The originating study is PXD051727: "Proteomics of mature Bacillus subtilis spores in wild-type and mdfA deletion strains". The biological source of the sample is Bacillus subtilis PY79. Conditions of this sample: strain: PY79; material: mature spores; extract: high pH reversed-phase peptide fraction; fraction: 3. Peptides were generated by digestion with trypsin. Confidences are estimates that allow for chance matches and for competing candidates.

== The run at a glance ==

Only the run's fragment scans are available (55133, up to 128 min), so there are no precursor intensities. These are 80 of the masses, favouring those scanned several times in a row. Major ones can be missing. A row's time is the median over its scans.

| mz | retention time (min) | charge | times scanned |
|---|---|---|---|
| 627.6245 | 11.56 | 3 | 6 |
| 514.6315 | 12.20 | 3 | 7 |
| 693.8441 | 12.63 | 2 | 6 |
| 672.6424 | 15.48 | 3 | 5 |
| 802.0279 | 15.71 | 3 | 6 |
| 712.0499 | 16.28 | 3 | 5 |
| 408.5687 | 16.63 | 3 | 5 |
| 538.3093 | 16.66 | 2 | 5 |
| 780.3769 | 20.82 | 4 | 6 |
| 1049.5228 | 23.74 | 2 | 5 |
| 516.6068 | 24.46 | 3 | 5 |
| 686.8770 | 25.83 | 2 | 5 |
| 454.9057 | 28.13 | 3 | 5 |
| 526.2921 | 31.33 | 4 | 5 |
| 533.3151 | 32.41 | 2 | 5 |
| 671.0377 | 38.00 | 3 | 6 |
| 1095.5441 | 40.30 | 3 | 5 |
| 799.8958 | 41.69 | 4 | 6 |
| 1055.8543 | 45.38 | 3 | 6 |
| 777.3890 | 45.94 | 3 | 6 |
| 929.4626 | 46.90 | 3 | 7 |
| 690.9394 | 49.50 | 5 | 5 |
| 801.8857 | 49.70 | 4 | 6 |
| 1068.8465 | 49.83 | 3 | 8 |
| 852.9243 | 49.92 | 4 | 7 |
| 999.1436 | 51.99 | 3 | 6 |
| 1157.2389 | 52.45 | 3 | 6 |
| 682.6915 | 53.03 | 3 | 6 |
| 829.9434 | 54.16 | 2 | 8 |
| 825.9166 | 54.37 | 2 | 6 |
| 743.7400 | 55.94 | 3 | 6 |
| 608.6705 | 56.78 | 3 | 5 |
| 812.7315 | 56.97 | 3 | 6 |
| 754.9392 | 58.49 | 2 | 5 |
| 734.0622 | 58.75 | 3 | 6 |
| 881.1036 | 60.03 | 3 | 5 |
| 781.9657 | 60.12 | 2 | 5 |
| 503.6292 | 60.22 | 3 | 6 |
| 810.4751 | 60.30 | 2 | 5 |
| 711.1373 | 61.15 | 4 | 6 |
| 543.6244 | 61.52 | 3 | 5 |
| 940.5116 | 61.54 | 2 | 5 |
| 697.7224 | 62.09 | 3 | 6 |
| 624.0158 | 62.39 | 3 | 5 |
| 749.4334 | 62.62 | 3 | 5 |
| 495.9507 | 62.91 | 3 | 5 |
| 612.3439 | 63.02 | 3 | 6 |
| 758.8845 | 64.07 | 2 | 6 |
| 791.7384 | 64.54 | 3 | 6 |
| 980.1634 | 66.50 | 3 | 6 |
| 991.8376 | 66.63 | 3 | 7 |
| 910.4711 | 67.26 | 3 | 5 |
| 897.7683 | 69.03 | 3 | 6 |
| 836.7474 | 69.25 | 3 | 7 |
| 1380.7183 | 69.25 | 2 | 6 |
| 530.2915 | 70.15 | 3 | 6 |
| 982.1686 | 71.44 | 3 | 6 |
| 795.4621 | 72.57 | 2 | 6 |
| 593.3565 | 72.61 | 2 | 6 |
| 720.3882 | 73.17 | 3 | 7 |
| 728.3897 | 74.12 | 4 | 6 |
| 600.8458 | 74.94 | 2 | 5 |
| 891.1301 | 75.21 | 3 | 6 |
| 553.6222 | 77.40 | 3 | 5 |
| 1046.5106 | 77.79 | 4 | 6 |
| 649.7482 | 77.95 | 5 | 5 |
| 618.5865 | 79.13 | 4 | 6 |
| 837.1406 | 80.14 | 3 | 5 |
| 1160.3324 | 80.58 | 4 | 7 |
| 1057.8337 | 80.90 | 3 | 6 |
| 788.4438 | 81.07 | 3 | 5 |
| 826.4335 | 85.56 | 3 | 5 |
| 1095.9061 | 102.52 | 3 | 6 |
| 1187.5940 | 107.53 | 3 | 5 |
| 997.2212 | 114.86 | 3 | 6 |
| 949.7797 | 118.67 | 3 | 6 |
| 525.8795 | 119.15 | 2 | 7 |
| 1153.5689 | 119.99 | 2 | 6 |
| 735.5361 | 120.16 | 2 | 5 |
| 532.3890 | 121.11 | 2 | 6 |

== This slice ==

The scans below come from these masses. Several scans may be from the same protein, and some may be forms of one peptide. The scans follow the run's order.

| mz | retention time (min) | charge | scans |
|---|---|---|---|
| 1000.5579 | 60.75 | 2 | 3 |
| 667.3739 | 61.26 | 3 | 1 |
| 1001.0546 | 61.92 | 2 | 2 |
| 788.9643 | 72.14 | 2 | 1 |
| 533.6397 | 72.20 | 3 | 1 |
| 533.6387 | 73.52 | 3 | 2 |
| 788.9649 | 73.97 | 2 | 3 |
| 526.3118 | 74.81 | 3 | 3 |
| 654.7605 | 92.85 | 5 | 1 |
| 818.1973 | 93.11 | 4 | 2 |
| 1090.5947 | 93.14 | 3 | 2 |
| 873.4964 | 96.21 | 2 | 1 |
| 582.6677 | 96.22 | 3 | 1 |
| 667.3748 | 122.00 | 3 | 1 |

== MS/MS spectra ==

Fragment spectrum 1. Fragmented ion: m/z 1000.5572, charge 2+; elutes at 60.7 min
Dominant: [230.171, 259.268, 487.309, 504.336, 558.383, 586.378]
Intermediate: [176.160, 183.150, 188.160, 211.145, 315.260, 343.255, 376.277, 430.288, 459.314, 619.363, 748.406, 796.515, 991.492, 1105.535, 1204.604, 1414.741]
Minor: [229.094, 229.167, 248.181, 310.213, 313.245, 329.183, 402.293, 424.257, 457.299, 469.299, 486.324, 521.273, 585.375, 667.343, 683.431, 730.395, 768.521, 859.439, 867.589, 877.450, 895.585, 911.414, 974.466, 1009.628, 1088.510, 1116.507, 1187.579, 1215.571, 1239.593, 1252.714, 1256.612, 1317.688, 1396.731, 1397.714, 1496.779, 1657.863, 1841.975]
Assignment: [+229.1629]-ISGVPIVNNEEDQK[+229.1629]
Confidence: firm
From: Inosine-5'-monophosphate dehydrogenase (guaB, P21879)
Fragment annotation: 183.150 -> internal PI-CO, 211.145 -> internal PI, 229.094 -> internal NN, 230.171 -> cleaved tag, 310.213 -> internal VPI, 315.260 -> a1, 343.255 -> b1, 376.277 -> y1, 402.293 -> a2, 424.257 -> internal PIVN, 430.288 -> b2, 459.314 -> a3, 469.299 -> b3-H2O, 486.324 -> y2-H2O, 487.309 -> b3, 504.336 -> y2, 558.383 -> a4, 586.378 -> b4, 619.363 -> y3, 667.343 -> internal PIVNNE, 683.431 -> b5, 730.395 -> y4-H2O, 748.406 -> y4, 768.521 -> a6, 796.515 -> b6, 859.439 -> y5-H2O, 867.589 -> a7, 877.450 -> y5, 895.585 -> b7, 974.466 -> y6-NH3, 991.492 -> y6, 1009.628 -> b8, 1088.510 -> y7-NH3, 1105.535 -> y7, 1187.579 -> y8-NH3, 1204.604 -> y8, 1252.714 -> b10, 1317.688 -> y9, 1396.731 -> y10-H2O, 1397.714 -> y10-NH3, 1414.741 -> y10, 1496.779 -> b12, 1657.863 -> y13

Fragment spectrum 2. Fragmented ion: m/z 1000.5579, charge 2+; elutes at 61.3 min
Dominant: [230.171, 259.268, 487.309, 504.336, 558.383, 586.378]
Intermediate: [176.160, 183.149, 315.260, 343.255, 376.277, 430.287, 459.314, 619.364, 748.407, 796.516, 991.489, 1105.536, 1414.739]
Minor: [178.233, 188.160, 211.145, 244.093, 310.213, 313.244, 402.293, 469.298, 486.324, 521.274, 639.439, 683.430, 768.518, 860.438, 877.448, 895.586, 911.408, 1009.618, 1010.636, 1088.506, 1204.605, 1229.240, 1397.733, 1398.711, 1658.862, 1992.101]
The same precursor as scan 1. The peaks in common include that scan's y2, y3, y4, y5, y6, y7, y8 and y10.
Assignment: [+229.1629]-ISGVPIVNNEEDQK[+229.1629]
Confidence: firm
From: Inosine-5'-monophosphate dehydrogenase (guaB, P21879)
Fragment annotation: 183.149 -> internal PI-CO, 211.145 -> internal PI, 230.171 -> cleaved tag, 244.093 -> internal NE, 310.213 -> internal VPI, 315.260 -> a1, 343.255 -> b1, 376.277 -> y1, 402.293 -> a2, 430.287 -> b2, 459.314 -> a3, 469.298 -> b3-H2O, 486.324 -> y2-H2O, 487.309 -> b3, 504.336 -> y2, 558.383 -> a4, 586.378 -> b4, 619.364 -> y3, 683.430 -> b5, 748.407 -> y4, 768.518 -> a6, 796.516 -> b6, 877.448 -> y5, 895.586 -> b7, 991.489 -> y6, 1088.506 -> y7-NH3, 1105.536 -> y7, 1204.605 -> y8, 1414.739 -> y10

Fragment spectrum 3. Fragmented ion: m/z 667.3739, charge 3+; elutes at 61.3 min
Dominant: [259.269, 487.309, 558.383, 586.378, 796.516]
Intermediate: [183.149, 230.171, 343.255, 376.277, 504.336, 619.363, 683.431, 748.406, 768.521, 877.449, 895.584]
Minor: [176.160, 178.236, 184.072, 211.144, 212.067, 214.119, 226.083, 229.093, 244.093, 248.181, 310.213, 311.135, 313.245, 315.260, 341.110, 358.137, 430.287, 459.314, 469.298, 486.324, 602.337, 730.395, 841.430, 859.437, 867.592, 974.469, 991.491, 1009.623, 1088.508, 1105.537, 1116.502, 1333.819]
Same neutral mass as scan 1, in a different charge state. Recurring here: that scan's b8, y1, y2, y3, y4, y5, y6 and y7.
Assignment: [+229.1629]-ISGVPIVNNEEDQK[+229.1629]
Confidence: firm
From: Inosine-5'-monophosphate dehydrogenase (guaB, P21879)
Fragment annotation: 183.149 -> internal PI-CO, 211.144 -> internal PI, 214.119 -> internal VN, 226.083 -> internal NE-H2O, 229.093 -> internal NN, 230.171 -> cleaved tag, 244.093 -> internal NE, 310.213 -> internal VPI, 315.260 -> a1, 343.255 -> b1, 358.137 -> internal NNE, 376.277 -> y1, 430.287 -> b2, 459.314 -> a3, 469.298 -> b3-H2O, 486.324 -> y2-H2O, 487.309 -> b3, 504.336 -> y2, 558.383 -> a4, 586.378 -> b4, 602.337 -> y3-NH3, 619.363 -> y3, 683.431 -> b5, 730.395 -> y4-H2O, 748.406 -> y4, 768.521 -> a6, 796.516 -> b6, 859.437 -> y5-H2O, 867.592 -> a7, 877.449 -> y5, 895.584 -> b7, 974.469 -> y6-NH3, 991.491 -> y6, 1009.623 -> b8, 1088.508 -> y7-NH3, 1105.537 -> y7

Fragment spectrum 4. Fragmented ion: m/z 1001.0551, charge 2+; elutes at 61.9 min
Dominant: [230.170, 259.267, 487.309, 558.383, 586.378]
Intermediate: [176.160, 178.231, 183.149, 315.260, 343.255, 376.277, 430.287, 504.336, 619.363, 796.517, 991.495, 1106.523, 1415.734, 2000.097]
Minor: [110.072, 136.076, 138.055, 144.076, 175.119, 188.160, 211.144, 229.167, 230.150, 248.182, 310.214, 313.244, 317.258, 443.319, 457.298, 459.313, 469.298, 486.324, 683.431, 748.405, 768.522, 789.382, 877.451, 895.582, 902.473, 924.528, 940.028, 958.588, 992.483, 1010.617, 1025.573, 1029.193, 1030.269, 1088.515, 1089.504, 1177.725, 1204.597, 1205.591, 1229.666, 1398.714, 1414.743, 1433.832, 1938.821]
Against scan 2, this peptide measures about 0.99 Da heavier. Recurring here: that scan's b6, b7, y1, y2, y3, y4, y5 and y6. Moved by the same mass: scan 2's y7 to 1106.523, y8 to 1205.591, y10 to 1415.734.
Assignment: [+229.1629]-ISGVPIVN[+0.9840]NEEDQK[+229.1629]
Confidence: good
From: Inosine-5'-monophosphate dehydrogenase (guaB, P21879)
Fragment annotation: 183.149 -> internal PI-CO, 211.144 -> internal PI, 230.170 -> cleaved tag, 310.214 -> internal VPI, 315.260 -> a1, 343.255 -> b1, 376.277 -> y1, 430.287 -> b2, 459.313 -> a3, 469.298 -> b3-H2O, 486.324 -> y2-H2O, 487.309 -> b3, 504.336 -> y2, 558.383 -> a4, 586.378 -> b4, 619.363 -> y3, 683.431 -> b5, 748.405 -> y4, 768.522 -> a6, 796.517 -> b6, 877.451 -> y5, 895.582 -> b7, 991.495 -> y6, 1010.617 -> b8, 1088.515 -> y7-H2O, 1106.523 -> y7, 1205.591 -> y8, 1415.734 -> y10

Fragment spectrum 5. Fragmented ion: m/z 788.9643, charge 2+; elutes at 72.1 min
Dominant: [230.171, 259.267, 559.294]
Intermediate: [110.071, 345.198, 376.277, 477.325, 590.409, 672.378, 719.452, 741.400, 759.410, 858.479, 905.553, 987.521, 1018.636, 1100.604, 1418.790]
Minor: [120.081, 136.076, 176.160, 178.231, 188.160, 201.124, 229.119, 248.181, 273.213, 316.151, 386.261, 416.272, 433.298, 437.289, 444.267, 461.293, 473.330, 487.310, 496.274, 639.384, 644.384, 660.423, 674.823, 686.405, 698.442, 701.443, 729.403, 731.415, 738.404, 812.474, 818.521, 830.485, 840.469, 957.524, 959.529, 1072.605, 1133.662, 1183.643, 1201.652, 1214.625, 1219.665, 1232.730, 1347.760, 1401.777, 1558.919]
Assignment: [+229.1629]-DVDLSVELTK[+229.1629]
Confidence: firm
From: Inosine-5'-monophosphate dehydrogenase (guaB, P21879)
Fragment annotation: 201.124 -> internal LS, 229.119 -> internal DL, 230.171 -> cleaved tag, 316.151 -> internal DLS, 345.198 -> b1, 376.277 -> y1, 416.272 -> a2, 444.267 -> b2, 477.325 -> y2, 559.294 -> b3, 590.409 -> y3, 644.384 -> a4, 672.378 -> b4, 701.443 -> y4-H2O, 719.452 -> y4, 731.415 -> a5, 741.400 -> b5-H2O, 759.410 -> b5, 818.521 -> y5, 830.485 -> a6, 840.469 -> b6-H2O, 858.479 -> b6, 905.553 -> y6, 959.529 -> a7, 987.521 -> b7, 1018.636 -> y7, 1072.605 -> a8, 1100.604 -> b8, 1133.662 -> y8, 1183.643 -> b9-H2O, 1201.652 -> b9, 1232.730 -> y9

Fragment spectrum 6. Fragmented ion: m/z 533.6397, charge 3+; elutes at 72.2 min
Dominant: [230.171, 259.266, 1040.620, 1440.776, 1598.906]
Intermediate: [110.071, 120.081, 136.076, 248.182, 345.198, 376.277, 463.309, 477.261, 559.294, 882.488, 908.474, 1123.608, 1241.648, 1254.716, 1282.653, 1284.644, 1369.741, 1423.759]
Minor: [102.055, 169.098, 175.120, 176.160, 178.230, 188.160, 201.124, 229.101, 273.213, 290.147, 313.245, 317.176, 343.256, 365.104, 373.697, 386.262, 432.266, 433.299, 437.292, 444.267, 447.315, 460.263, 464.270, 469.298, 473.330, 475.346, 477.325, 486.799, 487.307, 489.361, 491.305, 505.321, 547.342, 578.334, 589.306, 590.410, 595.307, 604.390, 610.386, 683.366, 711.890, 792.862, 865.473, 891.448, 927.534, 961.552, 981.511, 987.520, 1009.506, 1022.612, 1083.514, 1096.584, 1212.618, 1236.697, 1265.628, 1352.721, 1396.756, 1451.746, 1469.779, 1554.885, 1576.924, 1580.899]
Against scan 5, this peptide measures about 21.98 Da heavier. Recurring here: scan 5's b1, b2, b3, y1, y2 and y3. Shifted by that mass: that scan's b7 to 1009.506, y6 to 927.534, y7 to 1040.620, y9 to 1254.716.
Assignment: [+229.1629]-DVDLSVELTK[+229.1629] with a sodium ion in place of a proton (+21.982 Da) (unlocalised)
Confidence: good
From: Inosine-5'-monophosphate dehydrogenase (guaB, P21879)
Fragment annotation: 230.171 -> cleaved tag, 345.198 -> b1, 376.277 -> y1, 444.267 -> b2, 464.270 -> y6 2+, 477.325 -> y2, 559.294 -> b3, 590.410 -> y3, 927.534 -> y6, 981.511 -> a7, 1009.506 -> b7, 1022.612 -> y7-H2O, 1040.620 -> y7, 1236.697 -> y9-H2O, 1254.716 -> y9, 1598.906 -> prec

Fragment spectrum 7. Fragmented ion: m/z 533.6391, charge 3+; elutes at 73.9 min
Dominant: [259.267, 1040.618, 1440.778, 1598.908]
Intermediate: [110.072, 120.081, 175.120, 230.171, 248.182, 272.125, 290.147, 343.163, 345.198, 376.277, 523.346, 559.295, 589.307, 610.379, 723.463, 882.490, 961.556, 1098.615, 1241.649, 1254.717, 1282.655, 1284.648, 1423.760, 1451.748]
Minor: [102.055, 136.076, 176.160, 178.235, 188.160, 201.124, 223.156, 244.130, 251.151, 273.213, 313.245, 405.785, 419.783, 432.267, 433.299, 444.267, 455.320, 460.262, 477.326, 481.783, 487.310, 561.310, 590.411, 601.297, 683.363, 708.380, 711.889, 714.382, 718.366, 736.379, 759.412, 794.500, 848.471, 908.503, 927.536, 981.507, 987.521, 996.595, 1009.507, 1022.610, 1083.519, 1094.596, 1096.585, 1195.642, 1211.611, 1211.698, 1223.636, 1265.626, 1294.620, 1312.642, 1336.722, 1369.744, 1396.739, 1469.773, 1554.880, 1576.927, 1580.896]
Same precursor as scan 6, but 2 min later. Recurring here: that scan's b3, b7, y1, y2, y3, y6, y7 and y9.
Assignment: [+229.1629]-DVDLSVELTK[+229.1629] with a sodium ion in place of a proton (+21.982 Da); the site is not settled
Confidence: good
From: Inosine-5'-monophosphate dehydrogenase (guaB, P21879)
Fragment annotation: 230.171 -> cleaved tag, 345.198 -> b1, 376.277 -> y1, 444.267 -> b2, 477.326 -> y2, 559.295 -> b3, 590.411 -> y3, 759.412 -> b5, 927.536 -> y6, 981.507 -> a7, 1009.507 -> b7, 1022.610 -> y7-H2O, 1040.618 -> y7, 1195.642 -> a9, 1223.636 -> b9, 1254.717 -> y9, 1598.908 -> prec

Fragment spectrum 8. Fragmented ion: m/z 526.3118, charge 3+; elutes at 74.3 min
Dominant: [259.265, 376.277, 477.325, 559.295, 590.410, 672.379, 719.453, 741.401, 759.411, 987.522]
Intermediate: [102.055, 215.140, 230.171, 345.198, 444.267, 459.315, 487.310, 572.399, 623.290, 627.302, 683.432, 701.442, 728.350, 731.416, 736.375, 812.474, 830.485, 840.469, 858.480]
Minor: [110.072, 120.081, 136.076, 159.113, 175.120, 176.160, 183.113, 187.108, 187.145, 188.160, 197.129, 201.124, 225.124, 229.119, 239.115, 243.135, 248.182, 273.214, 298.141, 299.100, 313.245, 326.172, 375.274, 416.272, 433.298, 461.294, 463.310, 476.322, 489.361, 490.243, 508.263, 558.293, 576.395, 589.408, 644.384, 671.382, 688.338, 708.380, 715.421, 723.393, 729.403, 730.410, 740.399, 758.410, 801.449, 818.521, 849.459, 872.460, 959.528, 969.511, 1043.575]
Same neutral mass as scan 5, at another charge, but 2 min later. Shared peaks include scan 5's b5, b6, b7, y1, y2, y3, y4 and y5.
Assignment: [+229.1629]-DVDLSVELTK[+229.1629]
Confidence: firm
From: Inosine-5'-monophosphate dehydrogenase (guaB, P21879)
Fragment annotation: 102.055 -> imm(E), 159.113 -> internal SV-CO, 183.113 -> internal LS-H2O, 187.108 -> internal SV, 187.145 -> internal LT-CO, 197.129 -> internal LT-H2O, 201.124 -> internal LS, 215.140 -> internal LT, 225.124 -> internal EL-H2O, 229.119 -> internal DL, 230.171 -> cleaved tag, 243.135 -> internal EL, 345.198 -> b1, 376.277 -> y1, 416.272 -> a2, 444.267 -> b2, 459.315 -> y2-H2O, 477.325 -> y2, 559.295 -> b3, 572.399 -> y3-H2O, 590.410 -> y3, 644.384 -> a4, 672.379 -> b4, 701.442 -> y4-H2O, 719.453 -> y4, 731.416 -> a5, 741.401 -> b5-H2O, 759.411 -> b5, 818.521 -> y5, 830.485 -> a6, 840.469 -> b6-H2O, 858.480 -> b6, 959.528 -> a7, 969.511 -> b7-H2O, 987.522 -> b7

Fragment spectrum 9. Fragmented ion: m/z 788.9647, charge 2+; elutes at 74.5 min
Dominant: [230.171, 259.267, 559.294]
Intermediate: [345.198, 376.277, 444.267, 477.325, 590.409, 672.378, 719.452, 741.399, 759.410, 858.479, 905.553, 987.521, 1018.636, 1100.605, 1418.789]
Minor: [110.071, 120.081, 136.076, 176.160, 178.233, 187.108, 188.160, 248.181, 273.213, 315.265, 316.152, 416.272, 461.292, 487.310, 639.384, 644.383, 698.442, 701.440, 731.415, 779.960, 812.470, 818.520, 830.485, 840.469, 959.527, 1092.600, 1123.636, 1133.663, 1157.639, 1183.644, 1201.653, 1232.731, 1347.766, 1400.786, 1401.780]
The same precursor as scan 5, but 2 min later. The peaks in common include that scan's y2, y3, y4, y5, y6, y7, y8 and y9.
Assignment: [+229.1629]-DVDLSVELTK[+229.1629]
Confidence: firm
From: Inosine-5'-monophosphate dehydrogenase (guaB, P21879)
Fragment annotation: 187.108 -> internal SV, 230.171 -> cleaved tag, 316.152 -> internal DLS, 345.198 -> b1, 376.277 -> y1, 416.272 -> a2, 444.267 -> b2, 477.325 -> y2, 559.294 -> b3, 590.409 -> y3, 644.383 -> a4, 672.378 -> b4, 701.440 -> y4-H2O, 719.452 -> y4, 731.415 -> a5, 741.399 -> b5-H2O, 759.410 -> b5, 779.960 -> prec-H2O 2+, 818.520 -> y5, 830.485 -> a6, 840.469 -> b6-H2O, 858.479 -> b6, 905.553 -> y6, 959.527 -> a7, 987.521 -> b7, 1018.636 -> y7, 1100.605 -> b8, 1133.663 -> y8, 1183.644 -> b9-H2O, 1201.653 -> b9, 1232.731 -> y9

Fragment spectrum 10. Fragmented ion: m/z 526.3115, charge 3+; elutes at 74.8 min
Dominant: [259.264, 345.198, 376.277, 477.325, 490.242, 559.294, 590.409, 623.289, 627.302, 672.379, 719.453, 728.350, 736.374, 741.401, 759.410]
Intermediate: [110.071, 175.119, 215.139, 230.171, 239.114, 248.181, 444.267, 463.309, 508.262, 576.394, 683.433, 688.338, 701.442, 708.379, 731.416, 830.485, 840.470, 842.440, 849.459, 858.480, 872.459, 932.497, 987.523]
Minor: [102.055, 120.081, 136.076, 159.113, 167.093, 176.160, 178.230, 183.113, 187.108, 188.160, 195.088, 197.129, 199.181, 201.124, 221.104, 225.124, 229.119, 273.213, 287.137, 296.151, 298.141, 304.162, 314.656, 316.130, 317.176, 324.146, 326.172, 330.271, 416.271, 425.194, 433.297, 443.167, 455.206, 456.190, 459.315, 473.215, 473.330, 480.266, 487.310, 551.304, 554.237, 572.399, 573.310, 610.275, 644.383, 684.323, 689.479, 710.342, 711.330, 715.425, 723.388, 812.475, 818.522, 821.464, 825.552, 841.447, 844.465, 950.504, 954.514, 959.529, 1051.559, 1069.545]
Same precursor as scan 8. Recurring here: scan 8's b5, b6, b7, y1, y2, y3, y4 and y5.
Assignment: [+229.1629]-DVDLSVELTK[+229.1629]
Confidence: firm
From: Inosine-5'-monophosphate dehydrogenase (guaB, P21879)
Fragment annotation: 102.055 -> imm(E), 159.113 -> internal SV-CO, 183.113 -> internal LS-H2O, 187.108 -> internal SV, 197.129 -> internal LT-H2O, 201.124 -> internal LS, 215.139 -> internal LT, 229.119 -> internal DL, 230.171 -> cleaved tag, 345.198 -> b1, 376.277 -> y1, 416.271 -> a2, 444.267 -> b2, 459.315 -> y2-H2O, 477.325 -> y2, 559.294 -> b3, 572.399 -> y3-H2O, 590.409 -> y3, 644.383 -> a4, 672.379 -> b4, 701.442 -> y4-H2O, 719.453 -> y4, 731.416 -> a5, 741.401 -> b5-H2O, 759.410 -> b5, 818.522 -> y5, 830.485 -> a6, 840.470 -> b6-H2O, 858.480 -> b6, 959.529 -> a7, 987.523 -> b7

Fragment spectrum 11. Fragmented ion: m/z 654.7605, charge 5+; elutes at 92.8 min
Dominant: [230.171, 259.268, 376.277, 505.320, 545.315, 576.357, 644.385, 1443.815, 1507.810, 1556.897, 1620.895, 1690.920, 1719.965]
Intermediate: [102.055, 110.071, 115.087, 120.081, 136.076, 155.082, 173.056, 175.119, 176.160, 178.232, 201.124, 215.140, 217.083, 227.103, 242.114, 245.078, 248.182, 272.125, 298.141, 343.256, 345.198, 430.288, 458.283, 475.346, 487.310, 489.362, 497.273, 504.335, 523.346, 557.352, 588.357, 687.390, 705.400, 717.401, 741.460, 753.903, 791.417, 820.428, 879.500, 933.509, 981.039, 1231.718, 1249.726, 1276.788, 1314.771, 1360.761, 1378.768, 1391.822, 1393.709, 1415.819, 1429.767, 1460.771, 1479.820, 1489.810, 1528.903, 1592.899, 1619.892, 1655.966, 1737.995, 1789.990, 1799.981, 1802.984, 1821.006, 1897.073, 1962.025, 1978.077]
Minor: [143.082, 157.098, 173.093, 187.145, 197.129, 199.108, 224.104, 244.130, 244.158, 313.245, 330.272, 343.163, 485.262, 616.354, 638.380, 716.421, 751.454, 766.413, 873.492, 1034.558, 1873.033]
Assignment: [+229.1629]-ISDVM[+15.9949]TK[+229.1629]EELVTASVGTTLDEAEK[+229.1629]
Confidence: firm
From: Inosine-5'-monophosphate dehydrogenase (guaB, P21879)
Fragment annotation: 102.055 -> imm(E), 155.082 -> internal TA-H2O, 157.098 -> internal VG, 173.093 -> internal TA, 187.145 -> internal TL-CO, 197.129 -> internal TL-H2O, 201.124 -> internal VT, 215.140 -> internal TL, 217.083 -> internal DE-CO, 230.171 -> cleaved tag, 244.130 -> internal SVG, 244.158 -> y2-H2O 2+, 245.078 -> internal DE, 343.256 -> b1, 376.277 -> y1, 430.288 -> b2, 487.310 -> y2-H2O, 505.320 -> y2, 545.315 -> b3, 576.357 -> y3, 588.357 -> internal TK[+229.1629]E, 616.354 -> internal K[+229.1629]EE, 644.385 -> b4, 687.390 -> y4-H2O, 705.400 -> y4, 717.401 -> internal TK[+229.1629]EE, 791.417 -> b5, 820.428 -> y5, 933.509 -> y6, 981.039 -> b14-H2O 2+, 1034.558 -> y7, 1231.718 -> b7-H2O, 1249.726 -> b7, 1314.771 -> b8-CH4SO, 1360.761 -> b8-H2O, 1378.768 -> b8, 1443.815 -> b9-CH4SO, 1479.820 -> a9, 1489.810 -> b9-H2O, 1507.810 -> b9, 1556.897 -> b10-CH4SO, 1592.899 -> a10, 1620.895 -> b10, 1655.966 -> b11-CH4SO, 1719.965 -> b11, 1821.006 -> b12

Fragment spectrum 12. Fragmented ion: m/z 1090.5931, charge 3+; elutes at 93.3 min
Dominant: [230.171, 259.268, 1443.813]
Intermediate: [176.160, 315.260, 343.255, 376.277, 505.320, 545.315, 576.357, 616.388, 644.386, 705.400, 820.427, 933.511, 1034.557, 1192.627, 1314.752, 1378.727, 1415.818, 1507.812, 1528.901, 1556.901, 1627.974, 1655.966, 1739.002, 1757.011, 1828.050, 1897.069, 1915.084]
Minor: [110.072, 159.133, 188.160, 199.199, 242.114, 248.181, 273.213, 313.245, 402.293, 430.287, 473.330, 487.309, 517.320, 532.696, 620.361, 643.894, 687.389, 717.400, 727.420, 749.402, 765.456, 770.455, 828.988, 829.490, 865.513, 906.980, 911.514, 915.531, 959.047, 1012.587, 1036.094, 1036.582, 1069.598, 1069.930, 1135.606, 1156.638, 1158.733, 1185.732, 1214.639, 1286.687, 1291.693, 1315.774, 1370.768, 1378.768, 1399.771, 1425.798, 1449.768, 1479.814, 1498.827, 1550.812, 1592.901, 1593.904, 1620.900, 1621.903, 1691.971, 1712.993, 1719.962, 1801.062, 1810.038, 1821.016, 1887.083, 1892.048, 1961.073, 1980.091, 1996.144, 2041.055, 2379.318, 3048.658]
Same neutral mass as scan 11, at another charge and at about the same time. Shared peaks include that scan's b12, y1, y2, y3, y4, y5, y6 and y7.
Assignment: [+229.1629]-ISDVM[+15.9949]TK[+229.1629]EELVTASVGTTLDEAEK[+229.1629]
Confidence: firm
From: Inosine-5'-monophosphate dehydrogenase (guaB, P21879)
Fragment annotation: 230.171 -> cleaved tag, 315.260 -> a1, 343.255 -> b1, 376.277 -> y1, 402.293 -> a2, 430.287 -> b2, 487.309 -> y2-H2O, 505.320 -> y2, 517.320 -> a3, 545.315 -> b3, 576.357 -> y3, 616.388 -> a4, 644.386 -> b4, 687.389 -> y4-H2O, 705.400 -> y4, 717.400 -> internal TK[+229.1629]EE, 727.420 -> b5-CH4SO, 820.427 -> y5, 933.511 -> y6, 1034.557 -> y7, 1135.606 -> y8, 1185.732 -> b7-CH4SO, 1192.627 -> y9, 1291.693 -> y10, 1378.727 -> y11, 1378.768 -> b8, 1443.813 -> b9-CH4SO, 1449.768 -> y12, 1479.814 -> a9, 1507.812 -> b9, 1550.812 -> y13, 1556.901 -> b10-CH4SO, 1592.901 -> a10, 1593.904 -> a10 M+1, 1620.900 -> b10, 1621.903 -> b10 M+1, 1655.966 -> b11-CH4SO, 1691.971 -> a11, 1719.962 -> b11, 1757.011 -> b12-CH4SO, 1821.016 -> b12, 1828.050 -> b13-CH4SO, 1892.048 -> b13, 1915.084 -> b14-CH4SO, 1961.073 -> b14-H2O

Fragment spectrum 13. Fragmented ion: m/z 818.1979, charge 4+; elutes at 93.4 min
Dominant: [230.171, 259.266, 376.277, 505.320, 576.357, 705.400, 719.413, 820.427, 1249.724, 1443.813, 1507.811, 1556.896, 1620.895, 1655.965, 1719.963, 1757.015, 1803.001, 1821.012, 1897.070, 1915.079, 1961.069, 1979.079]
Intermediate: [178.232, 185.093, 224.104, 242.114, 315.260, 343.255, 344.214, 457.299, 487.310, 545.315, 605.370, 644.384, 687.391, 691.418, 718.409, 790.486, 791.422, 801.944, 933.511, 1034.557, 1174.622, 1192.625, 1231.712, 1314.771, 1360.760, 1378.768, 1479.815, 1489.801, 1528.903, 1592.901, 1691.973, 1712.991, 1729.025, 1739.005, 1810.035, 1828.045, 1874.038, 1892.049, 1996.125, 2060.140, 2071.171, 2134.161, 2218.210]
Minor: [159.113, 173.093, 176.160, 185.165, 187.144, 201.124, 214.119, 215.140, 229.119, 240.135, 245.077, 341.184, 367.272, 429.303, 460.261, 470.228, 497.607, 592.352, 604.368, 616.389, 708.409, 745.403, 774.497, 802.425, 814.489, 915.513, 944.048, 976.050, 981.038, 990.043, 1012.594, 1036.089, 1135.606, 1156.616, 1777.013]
Same neutral mass as scan 11, at another charge. Shared peaks include that scan's b12, y1, y2, y3, y4, y5, y6 and y7.
Assignment: [+229.1629]-ISDVM[+15.9949]TK[+229.1629]EELVTASVGTTLDEAEK[+229.1629]
Confidence: firm
From: Inosine-5'-monophosphate dehydrogenase (guaB, P21879)
Fragment annotation: 173.093 -> internal TA, 187.144 -> internal TL-CO, 201.124 -> internal VT, 215.140 -> internal TL, 229.119 -> internal LD, 230.171 -> cleaved tag, 245.077 -> internal DE, 315.260 -> a1, 343.255 -> b1, 376.277 -> y1, 487.310 -> y2-H2O, 505.320 -> y2, 545.315 -> b3, 576.357 -> y3, 616.389 -> a4, 644.384 -> b4, 687.391 -> y4-H2O, 705.400 -> y4, 745.403 -> b9-H2O 2+, 791.422 -> b5, 801.944 -> b10-H2O 2+, 820.427 -> y5, 933.511 -> y6, 981.038 -> b14-H2O 2+, 990.043 -> b14 2+, 1034.557 -> y7, 1135.606 -> y8, 1174.622 -> y9-H2O, 1192.625 -> y9, 1231.712 -> b7-H2O, 1249.724 -> b7, 1314.771 -> b8-CH4SO, 1360.760 -> b8-H2O, 1378.768 -> b8, 1443.813 -> b9-CH4SO, 1479.815 -> a9, 1489.801 -> b9-H2O, 1507.811 -> b9, 1556.896 -> b10-CH4SO, 1592.901 -> a10, 1620.895 -> b10, 1655.965 -> b11-CH4SO, 1691.973 -> a11, 1719.963 -> b11, 1757.015 -> b12-CH4SO, 1803.001 -> b12-H2O, 1821.012 -> b12, 1828.045 -> b13-CH4SO, 1874.038 -> b13-H2O, 1892.049 -> b13, 1915.079 -> b14-CH4SO, 1961.069 -> b14-H2O, 1979.079 -> b14, 2060.140 -> b15-H2O, 2071.171 -> b16-CH4SO, 2218.210 -> b17-H2O

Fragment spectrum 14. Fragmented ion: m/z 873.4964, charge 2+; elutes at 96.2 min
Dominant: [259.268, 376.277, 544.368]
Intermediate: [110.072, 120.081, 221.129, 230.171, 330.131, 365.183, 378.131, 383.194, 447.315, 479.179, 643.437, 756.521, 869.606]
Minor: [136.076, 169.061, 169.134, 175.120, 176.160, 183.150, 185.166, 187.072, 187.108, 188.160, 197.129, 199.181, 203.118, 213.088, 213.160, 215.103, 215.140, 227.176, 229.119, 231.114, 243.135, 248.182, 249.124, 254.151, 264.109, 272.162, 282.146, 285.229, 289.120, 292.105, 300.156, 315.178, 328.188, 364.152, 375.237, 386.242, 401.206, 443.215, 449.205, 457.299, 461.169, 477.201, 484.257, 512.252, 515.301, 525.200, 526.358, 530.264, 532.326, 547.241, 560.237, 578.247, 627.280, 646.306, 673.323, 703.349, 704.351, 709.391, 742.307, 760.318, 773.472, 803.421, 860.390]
Assignment: EGLTFDDVLLVPAK[+229.1629]
Confidence: firm
From: Inosine-5'-monophosphate dehydrogenase (guaB, P21879)
Fragment annotation: 120.081 -> imm(F), 169.061 -> b2-H2O, 169.134 -> internal VP-CO, 185.166 -> internal VL-CO, 187.072 -> b2, 187.108 -> internal DV-CO, 197.129 -> internal VP, 199.181 -> internal LL-CO, 213.160 -> internal VL, 215.103 -> internal DV, 215.140 -> internal LT, 221.129 -> internal TF-CO, 227.176 -> internal LL, 230.171 -> cleaved tag, 231.114 -> internal TF-H2O, 249.124 -> internal TF, 272.162 -> a3, 282.146 -> b3-H2O, 300.156 -> b3, 328.188 -> internal DVL, 330.131 -> internal DDV, 364.152 -> internal TFD, 376.277 -> y1, 378.131 -> internal FDD, 383.194 -> b4-H2O, 401.206 -> b4, 443.215 -> internal DDVL, 447.315 -> y2, 477.201 -> internal FDDV, 479.179 -> internal TFDD, 526.358 -> y3-H2O, 530.264 -> b5-H2O, 544.368 -> y3, 643.437 -> y4, 756.521 -> y5, 760.318 -> b7-H2O, 869.606 -> y6

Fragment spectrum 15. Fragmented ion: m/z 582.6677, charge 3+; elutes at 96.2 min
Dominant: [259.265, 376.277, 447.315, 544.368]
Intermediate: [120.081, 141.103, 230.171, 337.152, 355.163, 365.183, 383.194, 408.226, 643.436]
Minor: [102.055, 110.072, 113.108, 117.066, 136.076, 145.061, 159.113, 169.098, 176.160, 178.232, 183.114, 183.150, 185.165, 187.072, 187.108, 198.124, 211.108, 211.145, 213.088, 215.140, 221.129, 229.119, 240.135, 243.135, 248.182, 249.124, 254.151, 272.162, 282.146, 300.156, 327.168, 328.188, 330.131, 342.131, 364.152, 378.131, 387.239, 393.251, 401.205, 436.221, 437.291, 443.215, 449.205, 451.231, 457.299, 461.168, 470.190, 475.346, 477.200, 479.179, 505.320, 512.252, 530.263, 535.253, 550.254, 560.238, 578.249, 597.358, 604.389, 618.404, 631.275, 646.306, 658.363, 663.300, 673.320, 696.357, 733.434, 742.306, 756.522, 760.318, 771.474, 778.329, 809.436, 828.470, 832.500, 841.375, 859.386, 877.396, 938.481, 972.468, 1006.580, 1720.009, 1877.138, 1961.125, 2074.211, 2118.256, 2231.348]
The same neutral mass as scan 14, at another charge and at about the same time. Shared peaks include that scan's b2, b3, b4, y1, y2, y3, y4 and y5.
Assignment: EGLTFDDVLLVPAK[+229.1629]
Confidence: firm
From: Inosine-5'-monophosphate dehydrogenase (guaB, P21879)
Fragment annotation: 102.055 -> a1, 120.081 -> imm(F), 141.103 -> internal PA-CO, 169.098 -> internal PA, 187.072 -> b2, 215.140 -> internal LT, 221.129 -> internal TF-CO, 230.171 -> cleaved tag, 249.124 -> internal TF, 272.162 -> a3, 282.146 -> b3-H2O, 300.156 -> b3, 328.188 -> internal DVL, 330.131 -> internal DDV, 364.152 -> internal TFD, 376.277 -> y1, 378.131 -> internal FDD, 383.194 -> b4-H2O, 401.205 -> b4, 443.215 -> internal DDVL, 447.315 -> y2, 477.200 -> internal FDDV, 479.179 -> internal TFDD, 530.263 -> b5-H2O, 544.368 -> y3, 643.436 -> y4, 663.300 -> b6, 756.522 -> y5, 760.318 -> b7-H2O, 778.329 -> b7, 859.386 -> b8-H2O, 877.396 -> b8, 972.468 -> b9-H2O

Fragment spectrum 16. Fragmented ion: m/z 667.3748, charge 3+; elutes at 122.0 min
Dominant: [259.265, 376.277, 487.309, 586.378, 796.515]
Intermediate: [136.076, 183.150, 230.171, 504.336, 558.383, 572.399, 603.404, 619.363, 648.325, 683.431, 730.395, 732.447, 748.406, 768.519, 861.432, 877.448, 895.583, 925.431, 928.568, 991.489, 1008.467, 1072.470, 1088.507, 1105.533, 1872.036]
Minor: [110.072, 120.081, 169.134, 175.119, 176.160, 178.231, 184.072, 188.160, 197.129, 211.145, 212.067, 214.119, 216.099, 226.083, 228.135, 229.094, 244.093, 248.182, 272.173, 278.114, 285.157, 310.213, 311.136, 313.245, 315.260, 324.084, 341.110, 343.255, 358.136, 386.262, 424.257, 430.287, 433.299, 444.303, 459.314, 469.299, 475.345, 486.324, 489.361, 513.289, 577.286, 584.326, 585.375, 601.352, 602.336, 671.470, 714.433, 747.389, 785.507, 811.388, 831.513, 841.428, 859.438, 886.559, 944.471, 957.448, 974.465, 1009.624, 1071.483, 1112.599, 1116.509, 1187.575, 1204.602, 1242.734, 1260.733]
Same neutral mass as scan 2, at another charge, but 61 min later. Recurring here: that scan's y1, y2, y3, y4, y5, y6, y7 and y8.
Assignment: [+229.1629]-ISGVPIVNNEEDQK[+229.1629]
Confidence: firm
From: Inosine-5'-monophosphate dehydrogenase (guaB, P21879)
Fragment annotation: 169.134 -> internal VP-CO, 183.150 -> internal PI-CO, 197.129 -> internal VP, 211.145 -> internal PI, 214.119 -> internal VN, 216.099 -> internal NE-CO, 226.083 -> internal NE-H2O, 229.094 -> internal NN, 230.171 -> cleaved tag, 244.093 -> internal NE, 310.213 -> internal VPI, 315.260 -> a1, 343.255 -> b1, 358.136 -> internal NNE, 376.277 -> y1, 424.257 -> internal PIVN, 430.287 -> b2, 459.314 -> a3, 469.299 -> b3-H2O, 486.324 -> y2-H2O, 487.309 -> b3, 504.336 -> y2, 558.383 -> a4, 586.378 -> b4, 601.352 -> y3-H2O, 602.336 -> y3-NH3, 619.363 -> y3, 683.431 -> b5, 730.395 -> y4-H2O, 748.406 -> y4, 768.519 -> a6, 796.515 -> b6, 859.438 -> y5-H2O, 877.448 -> y5, 895.583 -> b7, 974.465 -> y6-NH3, 991.489 -> y6, 1009.624 -> b8, 1088.507 -> y7-NH3, 1105.533 -> y7, 1187.575 -> y8-NH3, 1204.602 -> y8

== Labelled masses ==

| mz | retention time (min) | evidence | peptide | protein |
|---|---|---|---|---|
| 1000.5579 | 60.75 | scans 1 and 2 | [+229.1629]-ISGVPIVNNEEDQK[+229.1629] | guaB |
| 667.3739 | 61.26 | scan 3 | [+229.1629]-ISGVPIVNNEEDQK[+229.1629] | guaB |
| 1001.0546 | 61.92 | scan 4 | [+229.1629]-ISGVPIVN[+0.9840]NEEDQK[+229.1629] | guaB |
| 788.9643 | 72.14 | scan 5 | [+229.1629]-DVDLSVELTK[+229.1629] | guaB |
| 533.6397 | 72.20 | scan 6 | [+229.1629]-DVDLSVELTK[+229.1629], carrying a sodium ion in place of a proton (+21.982 Da) at an undetermined site | guaB |
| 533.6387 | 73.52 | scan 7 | [+229.1629]-DVDLSVELTK[+229.1629] and a sodium ion in place of a proton (+21.982 Da), position not fixed by the fragments | guaB |
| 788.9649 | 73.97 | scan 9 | [+229.1629]-DVDLSVELTK[+229.1629] | guaB |
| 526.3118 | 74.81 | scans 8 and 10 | [+229.1629]-DVDLSVELTK[+229.1629] | guaB |
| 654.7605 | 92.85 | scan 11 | [+229.1629]-ISDVM[+15.9949]TK[+229.1629]EELVTASVGTTLDEAEK[+229.1629] | guaB |
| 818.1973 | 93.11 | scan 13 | [+229.1629]-ISDVM[+15.9949]TK[+229.1629]EELVTASVGTTLDEAEK[+229.1629] | guaB |
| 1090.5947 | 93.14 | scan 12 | [+229.1629]-ISDVM[+15.9949]TK[+229.1629]EELVTASVGTTLDEAEK[+229.1629] | guaB |
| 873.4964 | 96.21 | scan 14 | EGLTFDDVLLVPAK[+229.1629] | guaB |
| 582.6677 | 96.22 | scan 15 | EGLTFDDVLLVPAK[+229.1629] | guaB |
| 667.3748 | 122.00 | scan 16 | [+229.1629]-ISGVPIVNNEEDQK[+229.1629] | guaB |

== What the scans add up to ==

- Scans 1, 2, 3, 4, 5, 6, 7, 8, 9, 10, 11, 12, 13, 14, 15 and 16: 4 peptides of Inosine-5'-monophosphate dehydrogenase (guaB, P21879). These scans cover residues 9-22, 29-38, 120-133 and 153-176 of its 488 residues.